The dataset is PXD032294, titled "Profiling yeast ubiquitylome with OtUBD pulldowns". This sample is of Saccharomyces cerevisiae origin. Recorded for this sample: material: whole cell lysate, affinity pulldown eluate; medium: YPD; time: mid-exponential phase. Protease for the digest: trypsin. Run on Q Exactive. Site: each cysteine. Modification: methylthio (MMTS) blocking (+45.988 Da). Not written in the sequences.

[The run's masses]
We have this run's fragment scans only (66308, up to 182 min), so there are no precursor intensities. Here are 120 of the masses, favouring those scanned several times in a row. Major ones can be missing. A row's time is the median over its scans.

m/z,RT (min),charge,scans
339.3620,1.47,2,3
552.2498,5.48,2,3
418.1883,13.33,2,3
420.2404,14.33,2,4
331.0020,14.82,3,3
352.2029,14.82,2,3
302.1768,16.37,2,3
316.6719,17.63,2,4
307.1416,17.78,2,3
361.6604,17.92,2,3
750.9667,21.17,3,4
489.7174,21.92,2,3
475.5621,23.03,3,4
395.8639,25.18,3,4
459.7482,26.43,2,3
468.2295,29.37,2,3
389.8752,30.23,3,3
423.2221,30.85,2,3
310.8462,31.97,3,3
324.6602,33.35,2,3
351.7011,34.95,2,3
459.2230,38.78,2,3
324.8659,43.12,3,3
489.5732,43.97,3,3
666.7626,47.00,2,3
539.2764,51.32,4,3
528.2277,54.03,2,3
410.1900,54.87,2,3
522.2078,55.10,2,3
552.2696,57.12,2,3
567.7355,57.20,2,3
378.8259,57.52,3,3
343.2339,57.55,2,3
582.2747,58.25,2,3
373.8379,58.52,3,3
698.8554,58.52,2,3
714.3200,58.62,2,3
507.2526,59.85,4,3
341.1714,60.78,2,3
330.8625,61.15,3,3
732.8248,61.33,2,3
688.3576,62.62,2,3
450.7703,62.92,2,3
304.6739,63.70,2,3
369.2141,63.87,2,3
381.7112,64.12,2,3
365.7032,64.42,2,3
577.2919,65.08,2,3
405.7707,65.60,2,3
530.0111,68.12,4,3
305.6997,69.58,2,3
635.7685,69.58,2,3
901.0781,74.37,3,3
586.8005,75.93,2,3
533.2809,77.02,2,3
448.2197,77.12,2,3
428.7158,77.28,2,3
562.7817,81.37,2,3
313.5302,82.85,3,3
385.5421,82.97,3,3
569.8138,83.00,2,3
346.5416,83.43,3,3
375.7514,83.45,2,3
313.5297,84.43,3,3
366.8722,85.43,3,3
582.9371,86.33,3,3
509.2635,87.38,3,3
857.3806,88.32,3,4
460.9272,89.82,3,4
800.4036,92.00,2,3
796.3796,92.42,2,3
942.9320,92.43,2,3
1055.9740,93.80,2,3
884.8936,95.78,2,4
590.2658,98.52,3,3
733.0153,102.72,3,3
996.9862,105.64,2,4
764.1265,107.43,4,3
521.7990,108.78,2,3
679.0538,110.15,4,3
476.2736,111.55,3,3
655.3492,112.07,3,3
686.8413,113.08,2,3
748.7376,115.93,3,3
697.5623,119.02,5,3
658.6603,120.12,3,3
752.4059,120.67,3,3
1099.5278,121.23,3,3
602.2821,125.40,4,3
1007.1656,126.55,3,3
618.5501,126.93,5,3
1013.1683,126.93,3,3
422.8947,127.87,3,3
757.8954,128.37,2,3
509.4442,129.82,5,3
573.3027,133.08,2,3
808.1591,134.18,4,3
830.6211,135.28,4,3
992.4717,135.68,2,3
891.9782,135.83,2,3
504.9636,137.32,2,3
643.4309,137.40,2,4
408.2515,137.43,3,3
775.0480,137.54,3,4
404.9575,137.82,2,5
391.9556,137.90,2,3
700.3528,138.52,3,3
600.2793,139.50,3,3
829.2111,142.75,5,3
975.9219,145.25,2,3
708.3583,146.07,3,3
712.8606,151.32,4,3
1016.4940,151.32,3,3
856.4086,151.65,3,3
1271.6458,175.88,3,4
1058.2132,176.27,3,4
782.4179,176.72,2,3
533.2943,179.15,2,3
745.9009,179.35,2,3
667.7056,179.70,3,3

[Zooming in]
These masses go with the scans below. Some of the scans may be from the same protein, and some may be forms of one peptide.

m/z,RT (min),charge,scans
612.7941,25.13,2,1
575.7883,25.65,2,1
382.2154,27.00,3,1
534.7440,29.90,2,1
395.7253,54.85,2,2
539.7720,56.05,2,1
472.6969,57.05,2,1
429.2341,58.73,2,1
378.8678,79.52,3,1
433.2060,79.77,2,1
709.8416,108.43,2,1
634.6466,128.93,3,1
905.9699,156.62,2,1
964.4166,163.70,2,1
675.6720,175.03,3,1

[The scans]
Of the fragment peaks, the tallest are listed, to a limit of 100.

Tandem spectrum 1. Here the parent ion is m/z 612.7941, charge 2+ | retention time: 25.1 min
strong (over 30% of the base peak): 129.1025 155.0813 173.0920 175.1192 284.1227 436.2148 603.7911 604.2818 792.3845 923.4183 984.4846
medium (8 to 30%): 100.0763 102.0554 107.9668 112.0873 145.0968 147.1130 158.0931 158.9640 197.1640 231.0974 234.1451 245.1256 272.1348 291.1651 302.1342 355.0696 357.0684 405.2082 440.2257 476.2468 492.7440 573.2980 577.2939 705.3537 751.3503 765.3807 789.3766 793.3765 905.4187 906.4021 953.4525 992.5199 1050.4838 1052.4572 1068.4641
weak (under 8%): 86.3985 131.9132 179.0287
Likeliest peptide: RDTSLSESSSR [99%]
Matched peaks: 102.0554 = Imm-E | 112.0873 = Imm-R-NH3 | 158.0931 = y_1-NH3 | 175.1192 = y_1 | 245.1256 = y_2-NH3 | 272.1348 = b_2 | 436.2148 = y_4 | 573.2980 = b_5 | 603.7911 = prec-H2O²⁺ | 604.2818 = prec-NH3²⁺ | 765.3807 = y_7 | 789.3766 = b_7 | 953.4525 = y_9
Likely also present: ATEMSQTANSGK (2+), giving 147.1130 = y_1 | 173.0920 = b_2 | 291.1651 = y_3 | 302.1342 = b_3 | 405.2082 = y_4 | 476.2468 = y_5 | 577.2939 = y_6 | 705.3537 = y_7 | 792.3845 = y_8 | 923.4183 = y_9

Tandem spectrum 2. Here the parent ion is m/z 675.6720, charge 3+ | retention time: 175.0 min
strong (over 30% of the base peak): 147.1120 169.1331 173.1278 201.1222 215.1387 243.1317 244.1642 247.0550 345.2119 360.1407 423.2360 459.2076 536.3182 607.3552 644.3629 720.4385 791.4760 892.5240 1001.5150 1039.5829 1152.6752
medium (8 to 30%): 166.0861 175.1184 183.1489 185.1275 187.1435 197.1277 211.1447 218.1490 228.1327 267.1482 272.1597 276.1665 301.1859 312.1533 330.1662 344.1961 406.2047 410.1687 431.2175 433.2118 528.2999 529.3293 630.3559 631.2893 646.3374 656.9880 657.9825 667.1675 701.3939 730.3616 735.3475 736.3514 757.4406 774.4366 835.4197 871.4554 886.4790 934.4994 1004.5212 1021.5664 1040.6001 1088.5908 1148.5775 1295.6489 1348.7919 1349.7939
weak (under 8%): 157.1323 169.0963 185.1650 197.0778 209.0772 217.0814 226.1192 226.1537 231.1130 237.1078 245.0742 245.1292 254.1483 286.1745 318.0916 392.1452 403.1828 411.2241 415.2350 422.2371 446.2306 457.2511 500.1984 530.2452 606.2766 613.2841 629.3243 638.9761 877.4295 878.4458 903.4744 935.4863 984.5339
Likeliest peptide: SLAPCLVFFDEIDAITPK [99%]
Matched peaks: 147.1120 = y_1 | 173.1278 = a_2 | 201.1222 = b_2 | 226.1537 = y_2-H2O | 244.1642 = y_2 | 254.1483 = b_3-H2O | 272.1597 = b_3 | 286.1745 = internal AIT | 318.0916 = internal APC | 345.2119 = y_3 | 360.1407 = internal PCL | 392.1452 = internal FDE | 410.1687 = internal FFD | 459.2076 = internal PCLV | 500.1984 = b_5-H2O | 529.3293 = y_5 | 606.2766 = internal PCLVF | 613.2841 = b_6-H2O | 631.2893 = b_6 | 644.3629 = y_6 | 730.3616 = b_7 | 757.4406 = y_7 | 877.4295 = b_8 | 886.4790 = y_8 | 1001.5150 = y_9 | 1148.5775 = y_10 | 1295.6489 = y_11
Likely also present: INKYESSPSHIELVVTEKEEAVAK (4+), giving 218.1490 = y_2 | 228.1327 = b_2 | 646.3374 = y_6 | 774.4366 = y_7 | 903.4744 = y_8 | 1004.5212 = y_9

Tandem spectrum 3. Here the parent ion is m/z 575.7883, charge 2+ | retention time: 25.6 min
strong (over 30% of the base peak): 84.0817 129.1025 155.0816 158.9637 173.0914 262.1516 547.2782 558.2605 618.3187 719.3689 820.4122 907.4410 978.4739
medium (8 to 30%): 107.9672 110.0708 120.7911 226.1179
Likeliest peptide: ATASTTASSTPR [99%]
Matched peaks: 155.0816 = b_2-H2O | 173.0914 = b_2 | 226.1179 = b_3-H2O | 547.2782 = y_5 | 618.3187 = y_6 | 719.3689 = y_7 | 820.4122 = y_8 | 907.4410 = y_9 | 978.4739 = y_10

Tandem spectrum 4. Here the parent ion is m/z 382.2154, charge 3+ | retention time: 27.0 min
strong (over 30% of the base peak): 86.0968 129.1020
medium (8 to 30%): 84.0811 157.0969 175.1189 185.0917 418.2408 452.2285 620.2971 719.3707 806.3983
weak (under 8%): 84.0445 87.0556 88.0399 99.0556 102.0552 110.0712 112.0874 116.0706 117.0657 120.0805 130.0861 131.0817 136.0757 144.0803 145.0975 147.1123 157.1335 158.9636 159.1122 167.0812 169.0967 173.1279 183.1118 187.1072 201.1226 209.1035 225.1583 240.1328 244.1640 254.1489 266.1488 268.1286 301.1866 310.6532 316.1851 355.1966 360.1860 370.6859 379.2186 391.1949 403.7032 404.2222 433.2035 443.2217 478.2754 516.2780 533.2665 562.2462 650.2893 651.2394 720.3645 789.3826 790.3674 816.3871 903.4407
Likeliest peptide: IKPSVSDKDR [99%]
Matched peaks: 84.0811 = Imm-K-NH3 | 86.0968 = Imm-L/I | 88.0399 = Imm-D | 112.0874 = Imm-R-NH3 | 175.1189 = y_1 | 225.1583 = b_2-NH3 | 310.6532 = y_5²⁺ | 355.1966 = b_7-H2O²⁺ | 360.1860 = y_6²⁺ | 403.7032 = y_7²⁺ | 418.2408 = y_3 | 443.2217 = y_8-H2O²⁺ | 452.2285 = y_8²⁺ | 516.2780 = y_9²⁺ | 533.2665 = y_4 | 620.2971 = y_5 | 719.3707 = y_6 | 806.3983 = y_7 | 903.4407 = y_8

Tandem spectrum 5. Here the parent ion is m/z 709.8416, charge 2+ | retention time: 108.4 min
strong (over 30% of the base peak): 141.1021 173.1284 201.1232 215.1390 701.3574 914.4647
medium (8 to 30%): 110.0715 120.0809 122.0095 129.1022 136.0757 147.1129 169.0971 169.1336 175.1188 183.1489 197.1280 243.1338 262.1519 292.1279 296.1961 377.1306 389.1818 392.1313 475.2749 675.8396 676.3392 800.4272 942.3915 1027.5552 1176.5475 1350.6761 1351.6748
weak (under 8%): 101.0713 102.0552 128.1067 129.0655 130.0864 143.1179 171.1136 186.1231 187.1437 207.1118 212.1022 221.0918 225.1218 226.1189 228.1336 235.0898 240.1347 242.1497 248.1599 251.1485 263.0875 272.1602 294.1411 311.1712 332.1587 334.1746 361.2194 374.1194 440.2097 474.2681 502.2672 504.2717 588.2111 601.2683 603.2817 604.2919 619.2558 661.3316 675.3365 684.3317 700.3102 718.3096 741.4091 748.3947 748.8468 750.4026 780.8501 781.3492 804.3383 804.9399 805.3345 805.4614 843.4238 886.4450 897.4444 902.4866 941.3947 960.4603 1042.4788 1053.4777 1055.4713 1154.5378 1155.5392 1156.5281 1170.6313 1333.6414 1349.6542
Likeliest peptide: EICLNVPNEVSR [99%]
Matched peaks: 102.0552 = a_1 | 175.1188 = y_1 | 215.1390 = a_2 | 225.1218 = b_2-H2O | 243.1338 = b_2 | 262.1519 = y_2 | 311.1712 = internal NVP | 361.2194 = y_3 | 374.1194 = b_3-H2O | 377.1306 = internal CLN | 392.1313 = b_3 | 619.2558 = b_5 | 684.3317 = y_6-NH3 | 700.3102 = b_6-H2O | 701.3574 = y_6 | 800.4272 = y_7 | 897.4444 = y_8-NH3 | 914.4647 = y_8 | 1027.5552 = y_9 | 1176.5475 = y_10

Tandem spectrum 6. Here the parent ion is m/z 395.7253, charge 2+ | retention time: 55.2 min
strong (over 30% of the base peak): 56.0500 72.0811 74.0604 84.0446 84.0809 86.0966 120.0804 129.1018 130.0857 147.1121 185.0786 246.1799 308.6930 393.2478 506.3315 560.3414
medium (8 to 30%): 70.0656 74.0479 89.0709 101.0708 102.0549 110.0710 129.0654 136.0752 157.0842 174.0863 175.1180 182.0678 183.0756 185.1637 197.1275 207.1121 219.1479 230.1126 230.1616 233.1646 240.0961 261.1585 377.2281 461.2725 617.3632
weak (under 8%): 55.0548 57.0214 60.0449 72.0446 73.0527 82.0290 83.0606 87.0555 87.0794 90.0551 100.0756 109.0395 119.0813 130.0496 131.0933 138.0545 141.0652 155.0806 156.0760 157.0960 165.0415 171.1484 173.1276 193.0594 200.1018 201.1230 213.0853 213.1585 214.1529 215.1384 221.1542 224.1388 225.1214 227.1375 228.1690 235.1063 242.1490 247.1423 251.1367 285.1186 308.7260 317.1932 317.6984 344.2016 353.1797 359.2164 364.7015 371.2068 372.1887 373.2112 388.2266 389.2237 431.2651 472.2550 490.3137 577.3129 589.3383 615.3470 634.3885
Likeliest peptide: no confident match

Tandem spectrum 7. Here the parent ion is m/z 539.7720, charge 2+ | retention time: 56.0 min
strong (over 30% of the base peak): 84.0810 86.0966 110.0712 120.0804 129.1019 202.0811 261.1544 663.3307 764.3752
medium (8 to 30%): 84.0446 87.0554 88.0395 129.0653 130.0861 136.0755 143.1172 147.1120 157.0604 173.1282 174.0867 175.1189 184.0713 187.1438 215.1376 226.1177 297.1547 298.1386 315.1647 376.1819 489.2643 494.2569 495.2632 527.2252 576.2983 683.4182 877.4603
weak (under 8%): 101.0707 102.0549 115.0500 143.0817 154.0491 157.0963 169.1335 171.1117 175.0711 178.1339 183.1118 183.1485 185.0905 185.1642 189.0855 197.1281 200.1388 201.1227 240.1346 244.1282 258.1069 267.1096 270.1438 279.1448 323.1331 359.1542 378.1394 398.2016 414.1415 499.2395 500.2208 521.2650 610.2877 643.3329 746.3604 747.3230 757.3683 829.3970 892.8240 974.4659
Likeliest peptide: NSLTSSLDNK [99%]
Matched peaks: 84.0810 = Imm-K-NH3 | 86.0966 = Imm-L/I | 87.0554 = a_1 | 88.0395 = Imm-D | 129.1019 = y_1-H2O | 130.0861 = y_1-NH3 | 147.1120 = y_1 | 157.0604 = internal SS-H2O | 173.1282 = internal SL-CO | 174.0867 = a_2 | 175.0711 = internal SS | 183.1118 = internal SL-H2O | 184.0713 = b_2-H2O | 187.1438 = internal LT-CO | 189.0855 = internal TS | 197.1281 = internal LT-H2O | 201.1227 = internal SL | 202.0811 = b_2 | 215.1376 = internal LT | 244.1282 = y_2-NH3 | 261.1544 = y_2 | 297.1547 = b_3-H2O | 298.1386 = b_3-NH3 | 315.1647 = b_3 | 359.1542 = y_3-NH3 | 376.1819 = y_3 | 398.2016 = b_4-H2O | 489.2643 = y_4 | 576.2983 = y_5 | 663.3307 = y_6 | 746.3604 = y_7-H2O | 764.3752 = y_7 | 877.4603 = y_8

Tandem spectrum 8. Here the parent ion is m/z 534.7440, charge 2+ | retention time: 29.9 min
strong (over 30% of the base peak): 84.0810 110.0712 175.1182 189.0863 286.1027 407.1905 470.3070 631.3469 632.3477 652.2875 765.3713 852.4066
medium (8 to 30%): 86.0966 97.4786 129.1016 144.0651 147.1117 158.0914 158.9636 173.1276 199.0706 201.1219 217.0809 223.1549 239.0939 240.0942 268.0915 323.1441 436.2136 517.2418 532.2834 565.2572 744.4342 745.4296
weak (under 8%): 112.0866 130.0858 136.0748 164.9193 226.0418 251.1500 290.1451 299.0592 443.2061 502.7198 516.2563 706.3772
Relative to scan 1, the neutral mass is about 156.10 Da lighter. The peaks in common include scan 1's y_1, y_4 and y_7.
Likeliest peptide: DTSLSESSSR [99%]
Matched peaks: 86.0966 = Imm-L/I | 112.0866 = Imm-R-NH3 | 158.0914 = y_1-NH3 | 173.1276 = internal SL-CO | 175.1182 = y_1 | 189.0863 = a_2 | 199.0706 = b_2-H2O | 201.1219 = internal SL | 217.0809 = b_2 | 286.1027 = b_3-H2O | 436.2136 = y_4 | 565.2572 = y_5 | 652.2875 = y_6 | 765.3713 = y_7 | 852.4066 = y_8
Likely also present: NAHIVGATQR (2+), giving 323.1441 = b_3 | 532.2834 = y_5 | 631.3469 = y_6 | 744.4342 = y_7

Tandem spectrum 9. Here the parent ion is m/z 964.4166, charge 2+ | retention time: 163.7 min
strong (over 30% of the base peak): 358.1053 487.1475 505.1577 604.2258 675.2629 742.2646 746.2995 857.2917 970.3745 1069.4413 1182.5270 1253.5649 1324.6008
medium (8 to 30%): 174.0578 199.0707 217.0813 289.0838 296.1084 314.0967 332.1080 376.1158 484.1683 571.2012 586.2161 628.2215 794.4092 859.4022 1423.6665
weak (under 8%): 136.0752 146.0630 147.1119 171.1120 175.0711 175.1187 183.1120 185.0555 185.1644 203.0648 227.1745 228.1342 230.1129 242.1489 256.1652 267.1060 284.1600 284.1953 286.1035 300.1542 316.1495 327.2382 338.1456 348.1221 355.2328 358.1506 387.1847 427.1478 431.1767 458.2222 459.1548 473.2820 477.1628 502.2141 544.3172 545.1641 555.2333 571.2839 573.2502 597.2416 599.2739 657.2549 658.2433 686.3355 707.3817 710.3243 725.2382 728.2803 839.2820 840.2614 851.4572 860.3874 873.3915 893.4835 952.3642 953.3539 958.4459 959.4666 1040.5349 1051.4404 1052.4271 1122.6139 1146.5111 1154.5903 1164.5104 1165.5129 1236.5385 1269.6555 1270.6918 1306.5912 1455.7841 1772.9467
Likeliest peptide: (+42.01)-MDSEVAALVIDNGSGMCK [99%]
Matched peaks: 146.0630 = a_1 | 147.1119 = y_1 | 171.1120 = internal VA | 174.0578 = b_1 | 175.0711 = internal DS-CO | 185.0555 = internal DS-H2O | 199.0707 = internal SE-H2O | 203.0648 = internal DS | 217.0813 = internal SE | 242.1489 = internal VAA | 256.1652 = internal AAL | 284.1953 = internal ALV | 289.0838 = b_2 | 296.1084 = y_2 | 300.1542 = internal EVA | 314.0967 = internal DSE-H2O | 316.1495 = internal SEV | 332.1080 = internal DSE | 348.1221 = a_3 | 355.2328 = internal VAAL | 358.1053 = b_3-H2O | 376.1158 = b_3 | 387.1847 = internal SEVA | 427.1478 = y_3 | 431.1767 = internal DSEV | 477.1628 = a_4 | 484.1683 = y_4 | 487.1475 = b_4-H2O | 505.1577 = b_4 | 571.2012 = y_5 | 586.2161 = b_5-H2O | 604.2258 = b_5 | 628.2215 = y_6 | 657.2549 = b_6-H2O | 675.2629 = b_6 | 725.2382 = y_7-NH3 | 742.2646 = y_7 | 746.2995 = b_7 | 839.2820 = y_8-H2O | 840.2614 = y_8-NH3 | 857.2917 = y_8 | 952.3642 = y_9-H2O | 953.3539 = y_9-NH3 | 958.4459 = b_9 | 970.3745 = y_9 | 1051.4404 = y_10-H2O | 1069.4413 = y_10 | 1164.5104 = y_11-H2O | 1182.5270 = y_11 | 1236.5385 = y_12-NH3 | 1253.5649 = y_12 | 1306.5912 = y_13-H2O | 1324.6008 = y_13 | 1423.6665 = y_14

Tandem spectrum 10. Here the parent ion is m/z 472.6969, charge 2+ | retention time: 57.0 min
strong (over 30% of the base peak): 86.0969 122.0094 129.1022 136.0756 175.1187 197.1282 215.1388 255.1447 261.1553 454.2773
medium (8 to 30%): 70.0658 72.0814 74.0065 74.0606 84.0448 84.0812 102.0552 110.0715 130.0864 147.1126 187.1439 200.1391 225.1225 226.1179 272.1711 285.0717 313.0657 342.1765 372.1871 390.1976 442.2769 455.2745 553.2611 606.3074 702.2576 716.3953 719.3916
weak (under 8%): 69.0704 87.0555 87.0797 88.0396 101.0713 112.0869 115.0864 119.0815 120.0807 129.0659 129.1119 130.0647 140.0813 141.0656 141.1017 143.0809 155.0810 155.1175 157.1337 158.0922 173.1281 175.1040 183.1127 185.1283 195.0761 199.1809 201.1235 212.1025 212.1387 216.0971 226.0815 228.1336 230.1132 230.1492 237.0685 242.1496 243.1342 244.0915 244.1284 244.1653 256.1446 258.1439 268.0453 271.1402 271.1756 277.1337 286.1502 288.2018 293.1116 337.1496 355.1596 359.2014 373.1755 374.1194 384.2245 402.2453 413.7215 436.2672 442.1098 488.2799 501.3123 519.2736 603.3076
Likeliest peptide: ELCYENK [99%]
Matched peaks: 84.0448 = Imm-E-H2O | 84.0812 = Imm-K-NH3 | 86.0969 = Imm-L/I | 87.0555 = Imm-N | 102.0552 = a_1 | 129.1022 = y_1-H2O | 130.0864 = y_1-NH3 | 136.0756 = Imm-Y | 147.1126 = y_1 | 215.1388 = a_2 | 225.1225 = b_2-H2O | 243.1342 = b_2 | 244.1284 = y_2-NH3 | 261.1553 = y_2 | 277.1337 = y_4²⁺ | 372.1871 = y_3-H2O | 373.1755 = y_3-NH3 | 374.1194 = b_3-H2O | 390.1976 = y_3 | 442.1098 = internal CYE | 553.2611 = y_4 | 702.2576 = y_5

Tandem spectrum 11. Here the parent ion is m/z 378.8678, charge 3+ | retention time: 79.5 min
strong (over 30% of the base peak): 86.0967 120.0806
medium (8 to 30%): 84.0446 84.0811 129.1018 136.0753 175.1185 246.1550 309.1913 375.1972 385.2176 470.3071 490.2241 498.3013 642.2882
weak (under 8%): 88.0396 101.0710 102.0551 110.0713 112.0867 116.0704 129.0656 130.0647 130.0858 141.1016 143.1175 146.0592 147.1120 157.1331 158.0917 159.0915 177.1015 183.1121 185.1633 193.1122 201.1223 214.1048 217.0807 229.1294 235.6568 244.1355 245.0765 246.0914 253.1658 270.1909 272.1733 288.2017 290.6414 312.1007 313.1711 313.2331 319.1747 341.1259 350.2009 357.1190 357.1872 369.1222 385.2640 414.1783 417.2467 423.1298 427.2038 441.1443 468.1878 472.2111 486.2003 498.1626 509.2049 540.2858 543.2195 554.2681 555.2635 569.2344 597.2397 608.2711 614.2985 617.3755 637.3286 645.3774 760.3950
Likeliest peptide: IRDLFDEAR [99%]
Matched peaks: 84.0446 = Imm-E-H2O | 86.0967 = Imm-L/I | 88.0396 = Imm-D | 102.0551 = Imm-E | 112.0867 = Imm-R-NH3 | 120.0806 = Imm-F | 158.0917 = y_1-NH3 | 175.1185 = y_1 | 193.1122 = b_3²⁺ | 217.0807 = internal DE-CO | 229.1294 = y_2-NH3 | 245.0765 = internal DE | 246.1550 = y_2 | 253.1658 = b_2-NH3 | 270.1909 = b_2 | 357.1872 = y_3-H2O | 375.1972 = y_3 | 385.2176 = b_3 | 470.3071 = a_4 | 472.2111 = y_4-H2O | 490.2241 = y_4 | 498.3013 = b_4 | 760.3950 = b_6

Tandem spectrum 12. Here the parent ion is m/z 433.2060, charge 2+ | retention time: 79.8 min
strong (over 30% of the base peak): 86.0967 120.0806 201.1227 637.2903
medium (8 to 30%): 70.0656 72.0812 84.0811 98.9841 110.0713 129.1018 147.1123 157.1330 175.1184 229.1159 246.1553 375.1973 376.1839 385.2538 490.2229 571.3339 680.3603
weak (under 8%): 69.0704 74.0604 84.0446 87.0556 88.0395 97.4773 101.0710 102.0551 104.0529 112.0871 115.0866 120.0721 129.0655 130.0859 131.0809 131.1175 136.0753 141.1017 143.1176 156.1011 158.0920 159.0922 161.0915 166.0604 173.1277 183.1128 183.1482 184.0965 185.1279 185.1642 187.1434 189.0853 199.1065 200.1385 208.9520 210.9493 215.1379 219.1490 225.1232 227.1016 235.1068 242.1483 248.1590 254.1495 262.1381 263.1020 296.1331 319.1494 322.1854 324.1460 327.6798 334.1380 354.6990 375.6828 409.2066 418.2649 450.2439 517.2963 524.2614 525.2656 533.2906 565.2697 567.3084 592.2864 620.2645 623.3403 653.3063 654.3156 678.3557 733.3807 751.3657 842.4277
Relative to scan 11, the neutral mass is about 269.18 Da lighter. The peaks in common include that scan's y_1, y_2, y_3 and y_4. Moved by the same mass: that scan's b_4 to 229.1159 (b_2 here).
Likeliest peptide: DLFDEAR [99%]
Matched peaks: 84.0446 = Imm-E-H2O | 86.0967 = Imm-L/I | 88.0395 = a_1 | 102.0551 = Imm-E | 112.0871 = Imm-R-NH3 | 120.0806 = Imm-F | 158.0920 = y_1-NH3 | 175.1184 = y_1 | 201.1227 = a_2 | 229.1159 = b_2 | 235.1068 = internal FD-CO | 246.1553 = y_2 | 263.1020 = internal FD | 319.1494 = y_5²⁺ | 375.1973 = y_3 | 376.1839 = b_3 | 490.2229 = y_4 | 637.2903 = y_5

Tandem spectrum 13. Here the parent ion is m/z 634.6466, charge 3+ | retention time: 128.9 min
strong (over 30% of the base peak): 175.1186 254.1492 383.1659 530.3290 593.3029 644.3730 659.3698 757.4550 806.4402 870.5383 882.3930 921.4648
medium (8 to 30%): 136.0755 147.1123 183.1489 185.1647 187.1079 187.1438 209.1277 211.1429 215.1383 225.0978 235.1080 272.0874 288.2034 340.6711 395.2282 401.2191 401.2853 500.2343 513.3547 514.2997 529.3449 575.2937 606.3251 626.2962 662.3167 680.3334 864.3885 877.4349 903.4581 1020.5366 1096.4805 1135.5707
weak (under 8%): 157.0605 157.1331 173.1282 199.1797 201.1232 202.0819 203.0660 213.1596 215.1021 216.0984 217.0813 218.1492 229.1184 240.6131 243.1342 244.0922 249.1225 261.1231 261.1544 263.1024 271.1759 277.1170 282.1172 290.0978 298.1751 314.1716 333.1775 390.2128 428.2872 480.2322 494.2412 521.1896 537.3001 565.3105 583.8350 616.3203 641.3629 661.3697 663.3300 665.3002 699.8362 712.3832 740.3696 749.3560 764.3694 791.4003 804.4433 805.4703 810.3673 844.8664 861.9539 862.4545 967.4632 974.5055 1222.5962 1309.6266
Likeliest peptide: SHGTPLSSDVDFEEIIR [99%]
Matched peaks: 173.1282 = internal LS-CO | 175.1186 = y_1 | 183.1489 = internal PL-CO | 187.1079 = internal DV-CO | 201.1232 = internal LS | 203.0660 = internal SD | 211.1429 = internal PL | 215.1021 = internal DV | 215.1383 = internal EI-CO | 225.0978 = b_2 | 235.1080 = internal DF-CO | 240.6131 = b_5²⁺ | 243.1342 = internal EI | 249.1225 = internal FE-CO | 263.1024 = internal DF | 271.1759 = y_2-NH3 | 272.0874 = internal SSD-H2O | 277.1170 = internal FE | 282.1172 = b_3 | 288.2034 = y_2 | 290.0978 = internal SSD | 298.1751 = internal PLS | 340.6711 = b_7²⁺ | 383.1659 = b_4 | 401.2853 = y_3 | 500.2343 = internal PLSSD | 521.1896 = internal DFEE | 530.3290 = y_4 | 565.3105 = a_6 | 575.2937 = b_6-H2O | 593.3029 = b_6 | 641.3629 = y_5-H2O | 659.3698 = y_5 | 662.3167 = b_7-H2O | 680.3334 = b_7 | 749.3560 = b_8-H2O | 806.4402 = y_6 | 864.3885 = b_9-H2O | 882.3930 = b_9 | 903.4581 = y_7-H2O | 921.4648 = y_7 | 1020.5366 = y_8 | 1096.4805 = b_11 | 1135.5707 = y_9 | 1222.5962 = y_10 | 1309.6266 = y_11

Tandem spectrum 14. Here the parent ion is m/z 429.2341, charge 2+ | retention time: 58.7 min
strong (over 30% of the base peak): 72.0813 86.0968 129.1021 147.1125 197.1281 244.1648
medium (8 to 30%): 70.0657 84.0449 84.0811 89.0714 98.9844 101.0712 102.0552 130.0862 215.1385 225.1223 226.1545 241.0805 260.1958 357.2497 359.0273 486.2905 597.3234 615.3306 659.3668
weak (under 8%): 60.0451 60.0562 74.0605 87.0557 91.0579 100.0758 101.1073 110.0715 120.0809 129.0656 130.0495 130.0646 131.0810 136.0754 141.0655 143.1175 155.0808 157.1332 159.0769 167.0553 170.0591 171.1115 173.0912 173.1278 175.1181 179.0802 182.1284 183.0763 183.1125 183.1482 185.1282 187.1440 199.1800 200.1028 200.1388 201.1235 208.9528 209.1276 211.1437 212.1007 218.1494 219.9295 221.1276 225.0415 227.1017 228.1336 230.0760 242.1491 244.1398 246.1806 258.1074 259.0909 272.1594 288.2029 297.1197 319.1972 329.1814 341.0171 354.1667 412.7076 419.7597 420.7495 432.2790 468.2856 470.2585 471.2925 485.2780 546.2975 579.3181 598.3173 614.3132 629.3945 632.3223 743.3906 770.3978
Likeliest peptide: ELEELPK [99%]
Matched peaks: 70.0657 = Imm-P | 84.0449 = Imm-E-H2O | 84.0811 = Imm-K-NH3 | 86.0968 = Imm-L/I | 101.1073 = Imm-K | 102.0552 = a_1 | 129.1021 = y_1-H2O | 130.0862 = y_1-NH3 | 147.1125 = y_1 | 183.1482 = internal LP-CO | 211.1437 = internal LP | 215.1385 = a_2 | 225.1223 = b_2-H2O | 226.1545 = y_2-H2O | 241.0805 = internal EE-H2O | 244.1648 = y_2 | 259.0909 = internal EE | 354.1667 = b_3-H2O | 357.2497 = y_3 | 468.2856 = y_4-H2O | 486.2905 = y_4 | 597.3234 = y_5-H2O | 615.3306 = y_5

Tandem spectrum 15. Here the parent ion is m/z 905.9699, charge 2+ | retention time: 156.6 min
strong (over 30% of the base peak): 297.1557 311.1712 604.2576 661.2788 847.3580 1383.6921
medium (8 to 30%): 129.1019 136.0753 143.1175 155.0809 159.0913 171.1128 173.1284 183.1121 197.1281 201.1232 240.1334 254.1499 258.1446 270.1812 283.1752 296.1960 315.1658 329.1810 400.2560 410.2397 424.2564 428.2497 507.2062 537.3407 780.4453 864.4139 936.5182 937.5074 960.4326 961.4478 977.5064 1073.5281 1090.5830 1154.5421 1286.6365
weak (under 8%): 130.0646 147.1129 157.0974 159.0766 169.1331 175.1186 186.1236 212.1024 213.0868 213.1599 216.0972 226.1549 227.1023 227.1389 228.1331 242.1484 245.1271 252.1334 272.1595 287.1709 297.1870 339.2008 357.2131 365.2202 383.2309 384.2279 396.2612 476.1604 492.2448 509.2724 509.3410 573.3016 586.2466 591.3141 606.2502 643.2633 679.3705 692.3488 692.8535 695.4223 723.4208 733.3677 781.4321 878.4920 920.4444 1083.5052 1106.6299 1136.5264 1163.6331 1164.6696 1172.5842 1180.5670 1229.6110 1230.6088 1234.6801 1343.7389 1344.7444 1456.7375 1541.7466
Likeliest peptide: VGISAPGGVLLWGPPGCGK [99%]
Matched peaks: 129.1019 = a_2 | 143.1175 = internal GI-CO | 147.1129 = y_1 | 155.0809 = internal PG | 157.0974 = b_2 | 159.0766 = internal SA | 159.0913 = Imm-W | 171.1128 = internal GI | 173.1284 = internal IS-CO | 183.1121 = internal IS-H2O | 186.1236 = y_2-H2O | 201.1232 = internal IS | 212.1024 = internal PGG | 213.1599 = internal VL | 240.1334 = internal GIS-H2O | 252.1334 = internal GPP | 254.1499 = internal ISA-H2O | 258.1446 = internal GIS | 270.1812 = b_3 | 272.1595 = internal ISA | 311.1712 = internal PGGV | 329.1810 = internal GISA | 339.2008 = b_4-H2O | 357.2131 = b_4 | 400.2560 = a_5 | 410.2397 = b_5-H2O | 424.2564 = internal PGGVL | 428.2497 = b_5 | 507.2062 = y_5 | 537.3407 = internal PGGVLL | 604.2576 = y_6 | 661.2788 = y_7 | 692.3488 = y_14²⁺ | 692.8535 = y_14²⁺+i | 847.3580 = y_8 | 960.4326 = y_9 | 1073.5281 = y_10 | 1172.5842 = y_11 | 1229.6110 = y_12 | 1230.6088 = y_12+i | 1286.6365 = y_13 | 1383.6921 = y_14 | 1541.7466 = y_16

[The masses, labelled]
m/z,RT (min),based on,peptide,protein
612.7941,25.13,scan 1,RDTSLSESSSR,RIX7
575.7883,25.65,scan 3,ATASTTASSTPR,TRS120
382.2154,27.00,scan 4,IKPSVSDKDR,RIX7
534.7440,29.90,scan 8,DTSLSESSSR,RIX7
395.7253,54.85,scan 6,unassigned,-
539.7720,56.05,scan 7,NSLTSSLDNK,RIX7
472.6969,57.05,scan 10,ELCYENK,PRE3
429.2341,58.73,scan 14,ELEELPK,SSH4 (or a close relative)
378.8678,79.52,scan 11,IRDLFDEAR,RIX7
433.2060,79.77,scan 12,DLFDEAR,RIX7
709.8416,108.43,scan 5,EICLNVPNEVSR,RIX7
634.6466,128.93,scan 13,SHGTPLSSDVDFEEIIR,RIX7
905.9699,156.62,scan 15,VGISAPGGVLLWGPPGCGK,RIX7
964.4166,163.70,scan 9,(+42.01)-MDSEVAALVIDNGSGMCK,ACT1
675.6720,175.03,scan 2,SLAPCLVFFDEIDAITPK,RIX7

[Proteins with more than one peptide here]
- Scans 1, 2, 4, 5, 7, 8, 11, 12, 13 and 15: 10 peptides of Ribosome biogenesis ATPase RIX7 (RIX7, Q07844). These scans cover residues 9-18, 287-313, 372-383, 562-580, 642-652, 716-732 and 804-813 of its 837 residues.